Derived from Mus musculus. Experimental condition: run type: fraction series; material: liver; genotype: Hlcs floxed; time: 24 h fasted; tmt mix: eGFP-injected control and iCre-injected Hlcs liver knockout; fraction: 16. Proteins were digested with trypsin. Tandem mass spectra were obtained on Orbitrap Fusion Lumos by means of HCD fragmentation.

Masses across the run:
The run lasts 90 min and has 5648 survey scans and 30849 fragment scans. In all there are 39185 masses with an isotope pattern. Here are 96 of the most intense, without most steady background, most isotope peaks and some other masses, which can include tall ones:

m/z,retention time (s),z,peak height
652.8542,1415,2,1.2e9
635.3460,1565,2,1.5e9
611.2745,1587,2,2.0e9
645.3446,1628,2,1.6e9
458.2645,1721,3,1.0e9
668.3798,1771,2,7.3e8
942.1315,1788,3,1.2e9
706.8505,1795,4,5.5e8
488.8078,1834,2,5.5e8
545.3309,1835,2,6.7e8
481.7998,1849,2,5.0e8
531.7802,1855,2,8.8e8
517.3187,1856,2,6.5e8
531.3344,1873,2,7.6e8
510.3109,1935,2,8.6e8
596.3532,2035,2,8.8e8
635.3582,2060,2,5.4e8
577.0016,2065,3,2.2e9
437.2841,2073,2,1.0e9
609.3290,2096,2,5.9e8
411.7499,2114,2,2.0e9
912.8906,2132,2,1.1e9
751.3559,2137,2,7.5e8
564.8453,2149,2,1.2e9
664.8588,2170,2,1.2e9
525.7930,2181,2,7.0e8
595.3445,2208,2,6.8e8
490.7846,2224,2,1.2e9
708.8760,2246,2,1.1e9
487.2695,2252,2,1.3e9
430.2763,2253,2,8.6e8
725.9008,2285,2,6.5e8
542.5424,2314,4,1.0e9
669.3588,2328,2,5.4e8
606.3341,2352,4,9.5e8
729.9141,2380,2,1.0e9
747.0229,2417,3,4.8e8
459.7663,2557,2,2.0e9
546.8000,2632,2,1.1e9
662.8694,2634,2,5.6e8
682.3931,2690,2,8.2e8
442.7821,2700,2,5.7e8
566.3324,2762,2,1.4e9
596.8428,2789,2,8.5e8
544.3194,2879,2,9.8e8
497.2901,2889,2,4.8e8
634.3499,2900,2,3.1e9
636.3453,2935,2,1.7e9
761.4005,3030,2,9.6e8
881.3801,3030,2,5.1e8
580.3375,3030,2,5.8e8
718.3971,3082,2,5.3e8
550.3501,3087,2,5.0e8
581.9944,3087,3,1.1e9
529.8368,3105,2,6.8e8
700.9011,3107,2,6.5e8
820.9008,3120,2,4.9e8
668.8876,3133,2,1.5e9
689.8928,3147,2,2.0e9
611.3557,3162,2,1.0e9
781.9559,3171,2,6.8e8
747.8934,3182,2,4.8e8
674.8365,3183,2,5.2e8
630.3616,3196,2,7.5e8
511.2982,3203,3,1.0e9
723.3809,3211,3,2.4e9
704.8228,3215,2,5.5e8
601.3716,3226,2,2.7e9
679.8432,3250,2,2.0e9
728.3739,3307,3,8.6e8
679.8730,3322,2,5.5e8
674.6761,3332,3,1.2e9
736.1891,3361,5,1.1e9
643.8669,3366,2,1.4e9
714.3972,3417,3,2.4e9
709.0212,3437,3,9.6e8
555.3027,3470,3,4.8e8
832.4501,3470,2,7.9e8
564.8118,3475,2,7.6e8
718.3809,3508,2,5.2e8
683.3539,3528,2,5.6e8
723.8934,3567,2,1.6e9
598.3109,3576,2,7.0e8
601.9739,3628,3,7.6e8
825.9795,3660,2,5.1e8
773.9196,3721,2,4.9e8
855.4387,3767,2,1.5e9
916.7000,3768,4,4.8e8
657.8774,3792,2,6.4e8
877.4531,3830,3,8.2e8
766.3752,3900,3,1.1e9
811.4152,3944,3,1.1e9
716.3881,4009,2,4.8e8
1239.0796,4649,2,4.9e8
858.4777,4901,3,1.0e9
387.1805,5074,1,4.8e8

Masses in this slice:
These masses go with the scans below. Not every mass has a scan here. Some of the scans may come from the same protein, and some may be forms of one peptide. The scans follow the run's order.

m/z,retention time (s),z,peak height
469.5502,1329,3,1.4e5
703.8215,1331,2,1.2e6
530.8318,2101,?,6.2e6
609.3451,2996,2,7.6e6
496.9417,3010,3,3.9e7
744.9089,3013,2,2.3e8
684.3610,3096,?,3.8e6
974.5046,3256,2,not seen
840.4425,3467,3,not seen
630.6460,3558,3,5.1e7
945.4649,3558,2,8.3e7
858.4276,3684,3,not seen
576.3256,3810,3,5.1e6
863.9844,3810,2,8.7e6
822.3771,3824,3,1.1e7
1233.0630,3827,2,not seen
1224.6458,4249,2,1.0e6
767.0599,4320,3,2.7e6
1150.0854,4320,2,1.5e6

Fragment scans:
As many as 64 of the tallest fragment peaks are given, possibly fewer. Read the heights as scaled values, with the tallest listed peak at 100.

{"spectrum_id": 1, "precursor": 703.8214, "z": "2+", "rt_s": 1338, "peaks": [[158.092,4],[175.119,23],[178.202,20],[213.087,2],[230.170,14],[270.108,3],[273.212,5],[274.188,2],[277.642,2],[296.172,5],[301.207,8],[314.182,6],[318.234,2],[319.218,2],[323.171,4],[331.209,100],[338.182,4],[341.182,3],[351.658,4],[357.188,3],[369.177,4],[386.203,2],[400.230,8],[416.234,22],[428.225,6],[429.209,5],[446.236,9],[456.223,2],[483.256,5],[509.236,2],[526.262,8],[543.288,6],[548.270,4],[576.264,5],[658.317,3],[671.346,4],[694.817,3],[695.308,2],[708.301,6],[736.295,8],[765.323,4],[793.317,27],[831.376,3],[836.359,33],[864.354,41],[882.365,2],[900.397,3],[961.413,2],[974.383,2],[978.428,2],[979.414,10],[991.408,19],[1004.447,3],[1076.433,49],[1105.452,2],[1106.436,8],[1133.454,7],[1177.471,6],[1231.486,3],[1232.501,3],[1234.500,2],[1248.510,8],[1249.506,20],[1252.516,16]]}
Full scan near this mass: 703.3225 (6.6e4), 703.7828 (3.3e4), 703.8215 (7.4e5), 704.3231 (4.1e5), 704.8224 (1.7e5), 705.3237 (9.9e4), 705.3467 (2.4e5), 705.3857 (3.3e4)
Proposed sequence: [TMT6plex]-ADC[Carbamidomethyl]C[Carbamidomethyl]GAPN[Deamidated]GVR (confidence 0.99)
Assignments: 331.209 y3+; 1076.433 b8+; 864.354 b6+; 836.359 a6+; 793.317 b5+; 175.119 y1+; 416.234 b2+; 991.408 y9+; 230.170 intact tag; 446.236 y4+; 526.262 y5-NH3+; 1106.436 y10+; 301.207 b1+; 736.295 b4+; 1133.454 b9+; 428.225 y4-H2O+; 543.288 y5+; 708.301 a4+; 314.182 y3-NH3+; 576.264 b3+; 429.209 y4-NH3+; 273.212 a1+; 671.346 y7+; 548.270 a3+; 369.177 int PN[Deamidated]GV; 158.092 y1-NH3+; 765.323 a5+; 270.108 int PN[Deamidated]G; 831.376 y8+; 694.817 p-H2O++; 1105.452 a9+; 213.087 int PN[Deamidated]; 695.308 p-NH3++; 274.188 y2+; 974.383 y9-NH3+; 961.413 b7+

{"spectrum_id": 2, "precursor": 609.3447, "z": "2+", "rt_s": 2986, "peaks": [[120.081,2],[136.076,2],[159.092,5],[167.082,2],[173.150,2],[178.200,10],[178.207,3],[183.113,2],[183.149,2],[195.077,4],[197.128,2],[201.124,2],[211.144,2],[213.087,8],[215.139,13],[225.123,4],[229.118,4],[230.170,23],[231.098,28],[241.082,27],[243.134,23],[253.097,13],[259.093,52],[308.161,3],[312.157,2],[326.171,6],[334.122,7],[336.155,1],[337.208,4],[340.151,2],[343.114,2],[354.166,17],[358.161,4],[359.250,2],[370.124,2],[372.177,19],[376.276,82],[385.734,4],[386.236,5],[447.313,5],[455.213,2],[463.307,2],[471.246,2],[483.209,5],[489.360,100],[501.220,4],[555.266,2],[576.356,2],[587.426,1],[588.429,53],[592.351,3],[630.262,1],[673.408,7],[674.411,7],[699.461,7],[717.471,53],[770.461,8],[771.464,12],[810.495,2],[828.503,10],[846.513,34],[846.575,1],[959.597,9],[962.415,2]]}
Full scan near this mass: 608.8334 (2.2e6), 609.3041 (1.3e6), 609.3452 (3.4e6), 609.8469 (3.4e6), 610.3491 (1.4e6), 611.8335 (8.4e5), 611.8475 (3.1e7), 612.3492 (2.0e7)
Proposed sequence: EELEEVIK[TMT6plex] (confidence 0.98)
Assignments: 489.360 y2+; 376.276 y1+; 588.429 y3+; 717.471 y4+; 259.093 b2+; 846.513 y5+; 231.098 a2+; 241.082 b2-H2O+; 243.134 int EL; 230.170 intact tag; 372.177 b3+; 354.166 b3-H2O+; 215.139 int EL-CO; 828.503 y5-H2O+; 959.597 y6+; 699.461 y4-H2O+; 483.209 b4-H2O+; 358.161 int EEV; 501.220 b4+; 225.123 int EL-H2O; 229.118 int EV; 201.124 int EV-CO; 340.151 int EEV-H2O; 471.246 int LEEV; 359.250 y1-NH3+; 630.262 b5+

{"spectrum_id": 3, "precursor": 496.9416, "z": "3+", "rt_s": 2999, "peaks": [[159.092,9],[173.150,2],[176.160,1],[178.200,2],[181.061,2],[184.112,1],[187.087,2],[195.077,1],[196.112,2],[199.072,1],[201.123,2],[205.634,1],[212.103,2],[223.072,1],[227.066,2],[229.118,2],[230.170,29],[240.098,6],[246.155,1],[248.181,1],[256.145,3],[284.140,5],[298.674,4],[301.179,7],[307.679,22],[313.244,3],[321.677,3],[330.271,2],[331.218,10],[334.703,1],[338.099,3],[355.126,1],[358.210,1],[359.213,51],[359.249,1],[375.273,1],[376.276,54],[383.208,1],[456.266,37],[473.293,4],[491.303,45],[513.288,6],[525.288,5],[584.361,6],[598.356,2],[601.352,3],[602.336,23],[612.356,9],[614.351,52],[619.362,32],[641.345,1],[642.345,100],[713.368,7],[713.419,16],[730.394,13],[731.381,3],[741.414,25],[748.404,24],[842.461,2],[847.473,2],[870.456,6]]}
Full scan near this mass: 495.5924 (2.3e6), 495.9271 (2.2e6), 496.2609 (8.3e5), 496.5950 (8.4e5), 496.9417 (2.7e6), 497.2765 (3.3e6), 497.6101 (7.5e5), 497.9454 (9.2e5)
Proposed sequence: [TMT6plex]-EPWVEQDK[TMT6plex] (confidence 0.99)
Assignments: 642.345 b3+; 376.276 y1+; 614.351 a3+; 359.213 b1+; 491.303 y2+; 456.266 b2+; 619.362 y3+; 230.170 intact tag; 741.414 b4+; 748.404 y4+; 602.336 y3-NH3+; 713.419 a4+; 730.394 y4-H2O+; 331.218 a1+; 159.092 W immonium; 301.179 y3-H2O++; 870.456 b5+; 284.140 int PW; 473.293 y2-H2O+; 601.352 y3-H2O+; 256.145 int PW-CO; 731.381 y4-NH3+; 201.123 int VE-CO; 229.118 int VE; 842.461 a5+; 847.473 y5+; 246.155 y2++; 359.249 y1-NH3+; 383.208 int PWV

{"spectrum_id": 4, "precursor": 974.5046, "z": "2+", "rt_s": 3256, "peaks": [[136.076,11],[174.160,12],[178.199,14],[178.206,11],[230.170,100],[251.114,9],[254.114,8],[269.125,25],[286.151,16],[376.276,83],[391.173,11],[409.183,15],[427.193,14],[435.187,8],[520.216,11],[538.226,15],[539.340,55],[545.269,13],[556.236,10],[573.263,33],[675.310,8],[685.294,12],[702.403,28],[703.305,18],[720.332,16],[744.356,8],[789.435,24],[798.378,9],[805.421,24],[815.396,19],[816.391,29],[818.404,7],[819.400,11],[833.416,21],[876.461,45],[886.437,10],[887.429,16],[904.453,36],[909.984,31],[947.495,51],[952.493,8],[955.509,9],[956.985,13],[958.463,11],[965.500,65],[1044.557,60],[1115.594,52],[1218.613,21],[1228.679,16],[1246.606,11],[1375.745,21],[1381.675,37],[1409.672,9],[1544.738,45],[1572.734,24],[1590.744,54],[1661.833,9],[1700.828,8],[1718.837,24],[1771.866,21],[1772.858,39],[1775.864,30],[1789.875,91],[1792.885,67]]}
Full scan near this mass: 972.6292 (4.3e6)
Proposed sequence: ERGTEFLAAPSSYYK[TMT6plex] (confidence 0.98)
Assignments: 230.170 intact tag; 376.276 y1+; 965.500 p-H2O++; 1044.557 y7+; 539.340 y2+; 1115.594 y8+; 876.461 y5+; 1544.738 a14+; 1381.675 a13+; 904.453 b8+; 573.263 b5+; 909.984 y14++; 816.391 b7-NH3+; 702.403 y3+; 269.125 b2-NH3+; 1572.734 b14+; 789.435 y4+; 805.421 a7+; 1375.745 y10+; 833.416 b7+; 1218.613 a12+; 703.305 b6-NH3+; 720.332 b6+; 286.151 b2+; 887.429 b8-NH3+; 1228.679 y9+; 427.193 b4-NH3+; 545.269 a5+; 136.076 Y immonium; 1246.606 b12+; 958.463 b9-NH3+; 886.437 b8-H2O+; 556.236 b5-NH3+; 955.509 y6-H2O+; 1409.672 b13+; 435.187 int GTEF

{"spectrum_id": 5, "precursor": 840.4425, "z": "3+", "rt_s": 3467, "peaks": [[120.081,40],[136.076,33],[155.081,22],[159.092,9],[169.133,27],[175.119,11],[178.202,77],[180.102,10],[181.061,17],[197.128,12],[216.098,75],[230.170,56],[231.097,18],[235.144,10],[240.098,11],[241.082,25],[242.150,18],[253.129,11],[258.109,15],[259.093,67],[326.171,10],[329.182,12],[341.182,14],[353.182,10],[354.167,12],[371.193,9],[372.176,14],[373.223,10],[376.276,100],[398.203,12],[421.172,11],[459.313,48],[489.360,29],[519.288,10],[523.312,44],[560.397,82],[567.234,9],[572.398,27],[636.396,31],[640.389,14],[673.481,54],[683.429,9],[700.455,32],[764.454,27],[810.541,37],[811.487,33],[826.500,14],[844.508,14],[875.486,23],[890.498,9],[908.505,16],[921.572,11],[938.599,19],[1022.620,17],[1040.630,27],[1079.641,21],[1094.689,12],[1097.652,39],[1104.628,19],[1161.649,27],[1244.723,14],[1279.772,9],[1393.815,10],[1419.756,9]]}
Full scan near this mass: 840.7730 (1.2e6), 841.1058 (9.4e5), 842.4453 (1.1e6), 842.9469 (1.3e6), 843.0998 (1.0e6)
Proposed sequence: SQIQEYVDYNGGAGVQHIALK[TMT6plex] (confidence 0.99)
Assignments: 376.276 y1+; 560.397 y3+; 216.098 b2+; 230.170 intact tag; 673.481 y4+; 810.541 y5+; 136.076 Y immonium; 489.360 y2+; 938.599 y6+; 640.389 y11++; 329.182 b3+; 1094.689 y8+; 921.572 y6-NH3+; 421.172 int QEY; 353.182 int IQE-H2O; 1393.815 y12+; 371.193 int IQE; 1279.772 y11+

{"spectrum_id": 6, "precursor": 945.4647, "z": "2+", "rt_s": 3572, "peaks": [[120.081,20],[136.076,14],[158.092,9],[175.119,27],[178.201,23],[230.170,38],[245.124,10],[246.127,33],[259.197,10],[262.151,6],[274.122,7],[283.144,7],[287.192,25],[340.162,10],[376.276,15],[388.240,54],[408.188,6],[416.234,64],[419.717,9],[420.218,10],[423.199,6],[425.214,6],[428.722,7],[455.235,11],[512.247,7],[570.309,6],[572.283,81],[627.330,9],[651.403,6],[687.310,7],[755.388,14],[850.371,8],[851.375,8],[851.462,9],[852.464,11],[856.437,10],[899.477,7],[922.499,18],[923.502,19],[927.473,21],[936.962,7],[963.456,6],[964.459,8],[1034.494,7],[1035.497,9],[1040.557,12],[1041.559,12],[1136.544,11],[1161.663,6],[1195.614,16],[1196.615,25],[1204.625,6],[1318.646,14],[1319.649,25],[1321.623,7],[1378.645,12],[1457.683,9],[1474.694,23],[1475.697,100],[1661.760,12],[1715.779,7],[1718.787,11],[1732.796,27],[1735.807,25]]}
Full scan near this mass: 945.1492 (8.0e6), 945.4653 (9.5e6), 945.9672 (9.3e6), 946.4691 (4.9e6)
Proposed sequence: [TMT6plex]-GEPGGQTALYDFYSR (confidence 0.99)
Assignments: 572.283 y4+; 416.234 b2+; 388.240 a2+; 230.170 intact tag; 175.119 y1+; 287.192 b1+; 1474.694 y13+; 927.473 b8+; 120.081 F immonium; 755.388 b6+; 1318.646 b11+; 136.076 Y immonium; 1041.559 b9+ M+1; 1040.557 b9+; 245.124 y2-NH3+; 856.437 b7+; 340.162 int PGGQ; 259.197 a1+; 1035.497 y8+ M+1; 627.330 b5+; 158.092 y1-NH3+; 851.375 y6+ M+1; 850.371 y6+; 687.310 y5+; 512.247 int PGGQTA; 1034.494 y8+; 899.477 a8+; 408.188 y3-NH3+; 262.151 y2+; 425.214 y3+; 570.309 b4+; 963.456 y7+

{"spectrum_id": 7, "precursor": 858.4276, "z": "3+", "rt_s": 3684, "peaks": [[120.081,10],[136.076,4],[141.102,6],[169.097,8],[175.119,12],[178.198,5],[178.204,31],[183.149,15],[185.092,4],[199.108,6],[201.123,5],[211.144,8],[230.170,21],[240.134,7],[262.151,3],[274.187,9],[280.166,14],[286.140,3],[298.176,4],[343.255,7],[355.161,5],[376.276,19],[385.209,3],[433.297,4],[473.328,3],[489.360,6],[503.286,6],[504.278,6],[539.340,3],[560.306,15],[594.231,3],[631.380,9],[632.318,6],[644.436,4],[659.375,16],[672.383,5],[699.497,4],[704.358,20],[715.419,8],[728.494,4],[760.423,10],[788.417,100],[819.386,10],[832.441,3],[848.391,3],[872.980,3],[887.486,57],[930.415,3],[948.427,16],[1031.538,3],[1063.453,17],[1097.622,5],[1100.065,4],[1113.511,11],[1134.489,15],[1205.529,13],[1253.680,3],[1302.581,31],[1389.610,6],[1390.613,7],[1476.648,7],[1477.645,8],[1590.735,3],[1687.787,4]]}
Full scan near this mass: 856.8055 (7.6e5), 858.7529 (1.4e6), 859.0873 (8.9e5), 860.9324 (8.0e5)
Proposed sequence: [TMT6plex]-LC[Carbamidomethyl]GVEVPLSSPAADEDAETEVR (confidence 0.99)
Assignments: 788.417 b5+; 887.486 b6+; 1302.581 y12+; 230.170 intact tag; 704.358 y6+; 1063.453 y9+; 948.427 y8+; 659.375 b4+; 183.149 int PL-CO; 560.306 b3+; 1134.489 y10+; 280.166 int PLS-H2O; 1205.529 y11+; 175.119 y1+; 760.423 a5+; 819.386 y7+; 274.187 y2+; 631.380 a4+; 211.144 int PL; 1477.645 y14+ M+1; 169.097 int PA; 343.255 b1+; 1390.613 y13+ M+1; 240.134 int PAA; 1476.648 y14+; 504.278 y4+; 1389.610 y13+; 503.286 b2+; 141.102 int PA-CO; 201.123 int LS; 355.161 int PAAD; 1097.622 b8+; 298.176 int PLS; 185.092 int SP; 1253.680 b10-H2O+; 930.415 y8-H2O+; 286.140 int GVE; 385.209 int GVEV

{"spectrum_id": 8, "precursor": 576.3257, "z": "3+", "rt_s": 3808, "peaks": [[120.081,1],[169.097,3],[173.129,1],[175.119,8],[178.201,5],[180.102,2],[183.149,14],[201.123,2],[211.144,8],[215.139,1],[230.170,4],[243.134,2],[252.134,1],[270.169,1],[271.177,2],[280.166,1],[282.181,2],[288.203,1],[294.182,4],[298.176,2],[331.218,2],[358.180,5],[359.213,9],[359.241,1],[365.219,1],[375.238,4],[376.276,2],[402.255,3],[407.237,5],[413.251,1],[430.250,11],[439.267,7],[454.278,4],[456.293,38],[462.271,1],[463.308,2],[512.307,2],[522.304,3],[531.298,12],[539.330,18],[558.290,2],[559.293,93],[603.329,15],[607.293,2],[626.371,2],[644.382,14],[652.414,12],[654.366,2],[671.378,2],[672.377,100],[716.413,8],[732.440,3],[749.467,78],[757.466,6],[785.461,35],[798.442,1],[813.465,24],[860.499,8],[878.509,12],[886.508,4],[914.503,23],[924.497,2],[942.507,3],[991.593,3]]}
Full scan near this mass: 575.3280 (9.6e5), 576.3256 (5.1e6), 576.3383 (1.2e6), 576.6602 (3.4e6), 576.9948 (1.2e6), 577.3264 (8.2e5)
Proposed sequence: [TMT6plex]-EAELLEPLM[Oxidation]PAIR (confidence 0.99)
Assignments: 672.377 b4+; 559.293 b3+; 749.467 y7-CH4SO+; 456.293 y4+; 785.461 b5+; 813.465 y7+; 914.503 b6+; 539.330 y5-CH4SO+; 603.329 y5+; 183.149 int PL-CO; 644.382 a4+; 531.298 a3+; 652.414 y6-CH4SO+; 878.509 y8-CH4SO+; 430.250 b2+; 359.213 b1+; 211.144 int PL; 175.119 y1+; 716.413 y6+; 439.267 y4-NH3+; 757.466 a5+; 358.180 int PLM[Oxidation]; 407.237 y7++; 230.170 intact tag; 886.508 a6+; 375.238 y7-CH4SO++; 942.507 y8+; 402.255 a2+; 991.593 y9-CH4SO+; 169.097 int PA; 331.218 a1+; 243.134 int EL; 271.177 y2-NH3+; 924.497 y8-H2O+; 282.181 int PAI; 654.366 b4-H2O+; 359.241 y3+; 215.139 int EL-CO; 288.203 y2+

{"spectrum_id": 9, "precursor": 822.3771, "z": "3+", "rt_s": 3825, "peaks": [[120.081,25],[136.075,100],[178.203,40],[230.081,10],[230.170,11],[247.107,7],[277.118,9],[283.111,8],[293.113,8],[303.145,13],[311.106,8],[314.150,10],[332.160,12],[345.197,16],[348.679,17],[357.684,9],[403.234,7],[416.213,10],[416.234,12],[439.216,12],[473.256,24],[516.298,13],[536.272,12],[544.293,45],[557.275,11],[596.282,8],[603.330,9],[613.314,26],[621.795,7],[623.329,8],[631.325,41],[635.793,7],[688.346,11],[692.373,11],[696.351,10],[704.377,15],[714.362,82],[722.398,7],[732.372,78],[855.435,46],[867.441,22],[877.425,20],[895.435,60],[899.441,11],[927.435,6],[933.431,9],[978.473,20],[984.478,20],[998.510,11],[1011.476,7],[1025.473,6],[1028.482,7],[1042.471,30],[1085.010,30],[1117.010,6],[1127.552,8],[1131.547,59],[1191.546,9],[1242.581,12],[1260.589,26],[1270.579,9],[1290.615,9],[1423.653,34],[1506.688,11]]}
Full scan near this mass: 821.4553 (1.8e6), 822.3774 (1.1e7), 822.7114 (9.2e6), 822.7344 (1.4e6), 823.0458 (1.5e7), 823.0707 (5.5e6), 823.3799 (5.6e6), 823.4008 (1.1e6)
Proposed sequence: [TMT6plex]-DAGASTYM[Oxidation]YEFEYRPSFVS (confidence 0.99)
Assignments: 136.075 Y immonium; 714.362 b6-H2O+; 732.372 b6+; 895.435 b7+; 1131.547 y9+; 855.435 y7+; 544.293 b4+; 631.325 b5+; 1423.653 y11+; 1042.471 b8+; 613.314 b5-H2O+; 1260.589 y10+; 120.081 F immonium; 473.256 b3+; 867.441 a7+; 984.478 y8+; 877.425 b7-H2O+; 978.473 b8-CH4SO+; 345.197 b1+; 704.377 a6+; 516.298 a4+; 1242.581 y10-H2O+; 416.234 b2+; 536.272 y5+; 332.160 int PSF; 439.216 y4+; 557.275 y9-H2O++; 1506.688 y12-CH4SO+; 230.170 intact tag; 692.373 y6+; 314.150 int PSF-H2O; 1270.579 b10-CH4SO+; 277.118 int EF; 603.330 a5+; 293.113 int YE; 311.106 int YM[Oxidation]; 596.282 int FEYR; 283.111 int YM[Oxidation]-CO; 621.795 y10-H2O++

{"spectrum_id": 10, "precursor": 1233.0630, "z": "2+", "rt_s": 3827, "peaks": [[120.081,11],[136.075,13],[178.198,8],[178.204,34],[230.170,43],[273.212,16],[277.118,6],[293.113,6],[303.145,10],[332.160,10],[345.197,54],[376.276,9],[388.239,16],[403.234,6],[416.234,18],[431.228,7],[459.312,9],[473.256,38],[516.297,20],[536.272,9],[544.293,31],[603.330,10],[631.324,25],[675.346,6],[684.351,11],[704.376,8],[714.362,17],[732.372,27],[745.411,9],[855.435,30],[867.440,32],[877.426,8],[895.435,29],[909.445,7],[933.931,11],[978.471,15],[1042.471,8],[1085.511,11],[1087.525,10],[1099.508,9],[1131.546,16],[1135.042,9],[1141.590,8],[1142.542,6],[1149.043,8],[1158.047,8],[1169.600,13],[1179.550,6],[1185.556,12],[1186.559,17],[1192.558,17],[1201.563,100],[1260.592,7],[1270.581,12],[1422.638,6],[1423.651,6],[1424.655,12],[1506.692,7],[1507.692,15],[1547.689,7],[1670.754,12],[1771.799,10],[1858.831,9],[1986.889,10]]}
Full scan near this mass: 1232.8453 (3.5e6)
Same neutral mass as scan 9, at another charge and at about the same time. Recurring here: scan 9's b6+, b7+, b8+, y5+, y7+, y9+, y10+ and y11+.
Proposed sequence: [TMT6plex]-DAGASTYM[Oxidation]YEFEYRPSFVS (confidence 0.99)
Assignments: 345.197 b1+; 230.170 intact tag; 473.256 b3+; 867.440 a7+; 544.293 b4+; 855.435 y7+; 895.435 b7+; 732.372 b6+; 631.324 b5+; 516.297 a4+; 416.234 b2+; 714.362 b6-H2O+; 1131.546 y9+; 388.239 a2+; 978.471 b8-CH4SO+; 136.075 Y immonium; 1270.581 b10-CH4SO+; 120.081 F immonium; 603.330 a5+; 332.160 int PSF; 536.272 y5+; 704.376 a6+; 877.426 b7-H2O+; 1042.471 b8+; 431.228 int PSFV; 1506.692 y12-CH4SO+; 1260.592 y10+; 1423.651 y11+; 675.346 y6-NH3+

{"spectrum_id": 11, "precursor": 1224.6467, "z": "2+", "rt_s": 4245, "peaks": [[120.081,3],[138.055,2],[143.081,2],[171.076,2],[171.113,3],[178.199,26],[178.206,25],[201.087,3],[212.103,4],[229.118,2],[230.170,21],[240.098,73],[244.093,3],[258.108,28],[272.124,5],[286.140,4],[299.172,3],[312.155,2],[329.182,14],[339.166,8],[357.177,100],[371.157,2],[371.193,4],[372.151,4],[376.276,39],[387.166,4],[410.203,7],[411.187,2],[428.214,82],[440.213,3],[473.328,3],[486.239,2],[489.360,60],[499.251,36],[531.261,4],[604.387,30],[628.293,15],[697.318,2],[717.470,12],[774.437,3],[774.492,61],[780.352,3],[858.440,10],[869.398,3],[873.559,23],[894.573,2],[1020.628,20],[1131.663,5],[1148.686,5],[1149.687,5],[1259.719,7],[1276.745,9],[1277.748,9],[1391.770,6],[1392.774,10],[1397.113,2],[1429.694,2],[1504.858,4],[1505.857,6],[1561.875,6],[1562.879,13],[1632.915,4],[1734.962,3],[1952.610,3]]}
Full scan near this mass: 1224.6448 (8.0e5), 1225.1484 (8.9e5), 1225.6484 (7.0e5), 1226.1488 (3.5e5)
Proposed sequence: [Acetyl]-SQVAAESTAGLDQQFVGLDLK[TMT6plex] (confidence 0.99)
Assignments: 357.177 b3+; 428.214 b4+; 240.098 b2-H2O+; 774.492 y5+; 489.360 y2+; 376.276 y1+; 499.251 b5+; 604.387 y3+; 258.108 b2+; 873.559 y6+; 230.170 intact tag; 1020.628 y7+; 628.293 b6+; 329.182 a3+; 717.470 y4+; 1392.774 y10+ M+1; 1277.748 y9+ M+1; 1276.745 y9+; 339.166 b3-H2O+; 1259.719 y9-NH3+; 410.203 b4-H2O+; 1391.770 y10+; 1505.857 y11+ M+1; 1561.875 y12+; 1149.687 y8+ M+1; 1148.686 y8+; 272.124 int AAE; 1131.663 y8-NH3+; 1632.915 y13+; 286.140 int GLD; 372.151 int DQQ; 371.193 int VAAE; 1504.858 y11+; 244.093 int DQ; 171.113 int VA; 120.081 F immonium; 869.398 b9-H2O+; 201.087 int AE; 299.172 int QVA; 143.081 int AA; 411.187 b4-NH3+; 229.118 int LD; 697.318 b7-H2O+

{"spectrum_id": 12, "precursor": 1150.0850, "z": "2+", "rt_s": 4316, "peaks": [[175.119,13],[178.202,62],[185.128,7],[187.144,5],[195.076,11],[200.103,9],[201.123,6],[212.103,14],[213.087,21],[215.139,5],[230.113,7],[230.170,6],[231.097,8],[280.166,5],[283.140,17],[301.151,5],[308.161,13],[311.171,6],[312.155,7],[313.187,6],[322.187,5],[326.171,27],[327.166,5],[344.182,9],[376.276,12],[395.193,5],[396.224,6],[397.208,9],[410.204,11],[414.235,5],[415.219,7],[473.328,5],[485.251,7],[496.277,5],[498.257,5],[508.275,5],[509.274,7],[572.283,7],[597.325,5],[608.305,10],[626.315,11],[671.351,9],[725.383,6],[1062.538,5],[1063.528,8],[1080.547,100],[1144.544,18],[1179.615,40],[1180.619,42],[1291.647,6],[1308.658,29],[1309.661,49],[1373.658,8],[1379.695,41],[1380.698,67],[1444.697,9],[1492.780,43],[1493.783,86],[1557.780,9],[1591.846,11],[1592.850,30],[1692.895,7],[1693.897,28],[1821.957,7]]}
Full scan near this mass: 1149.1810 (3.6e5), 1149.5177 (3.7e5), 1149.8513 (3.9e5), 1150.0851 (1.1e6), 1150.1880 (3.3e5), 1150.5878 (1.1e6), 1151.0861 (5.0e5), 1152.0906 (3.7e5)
Proposed sequence: ETLAQTVLAEVPTQM[Oxidation]VSYFR (confidence 0.90)
Assignments: 1080.547 y9-CH4SO+; 1380.698 y12-CH4SO+ M+1; 1492.780 y13-CH4SO+; 1180.619 y10-CH4SO+ M+1; 1379.695 y12-CH4SO+; 1179.615 y10-CH4SO+; 1308.658 y11-CH4SO+; 326.171 b3-H2O+; 213.087 b2-H2O+; 1144.544 y9+; 175.119 y1+; 1591.846 y14-CH4SO+; 626.315 b6-H2O+; 397.208 b4-H2O+; 671.351 y5+; 344.182 b3+; 231.097 b2+; 485.251 y3+; 572.283 y4+; 1692.895 y15-CH4SO+; 415.219 b4+; 725.383 b7-H2O+; 322.187 y2+

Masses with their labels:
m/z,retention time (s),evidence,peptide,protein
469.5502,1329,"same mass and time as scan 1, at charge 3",[TMT6plex]-ADC[Carbamidomethyl]C[Carbamidomethyl]GAPN[Deamidated]GVR,Sgpp1
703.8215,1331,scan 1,[TMT6plex]-ADC[Carbamidomethyl]C[Carbamidomethyl]GAPN[Deamidated]GVR,Sgpp1
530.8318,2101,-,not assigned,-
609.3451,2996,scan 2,EELEEVIK[TMT6plex],Psma5 (or a close relative)
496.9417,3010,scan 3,[TMT6plex]-EPWVEQDK[TMT6plex],Hpd
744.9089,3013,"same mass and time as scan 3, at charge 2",[TMT6plex]-EPWVEQDK[TMT6plex],Hpd
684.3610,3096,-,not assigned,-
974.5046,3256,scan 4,ERGTEFLAAPSSYYK[TMT6plex],Hpd
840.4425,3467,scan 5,SQIQEYVDYNGGAGVQHIALK[TMT6plex],Hpd
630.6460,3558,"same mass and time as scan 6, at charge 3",[TMT6plex]-GEPGGQTALYDFYSR,Pbld2
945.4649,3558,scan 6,[TMT6plex]-GEPGGQTALYDFYSR,Pbld2
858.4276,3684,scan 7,[TMT6plex]-LC[Carbamidomethyl]GVEVPLSSPAADEDAETEVR,Sgpp1
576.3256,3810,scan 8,[TMT6plex]-EAELLEPLM[Oxidation]PAIR,Copb1
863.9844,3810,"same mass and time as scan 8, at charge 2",[TMT6plex]-EAELLEPLM[Oxidation]PAIR,Copb1
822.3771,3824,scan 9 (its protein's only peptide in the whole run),[TMT6plex]-DAGASTYM[Oxidation]YEFEYRPSFVS,Ces1d (rests on one peptide)
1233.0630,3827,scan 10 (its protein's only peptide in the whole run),[TMT6plex]-DAGASTYM[Oxidation]YEFEYRPSFVS,Ces1d (rests on one peptide)
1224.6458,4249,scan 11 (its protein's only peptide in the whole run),[Acetyl]-SQVAAESTAGLDQQFVGLDLK[TMT6plex],Ddx3y (rests on one peptide)
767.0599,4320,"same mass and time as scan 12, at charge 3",ETLAQTVLAEVPTQM[Oxidation]VSYFR,Cpne1
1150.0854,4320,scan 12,ETLAQTVLAEVPTQM[Oxidation]VSYFR,Cpne1

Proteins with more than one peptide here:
- Scans 1 and 7: 2 peptides of Sphingosine-1-phosphate phosphatase 1 (Sgpp1, Q9JI99). These scans cover residues 26-47 and 69-79 of its 430 residues.
- Scans 3, 4 and 5: 3 peptides of 4-hydroxyphenylpyruvate dioxygenase (Hpd, P49429). These scans cover residues 120-127, 250-270 and 283-297 of its 393 residues.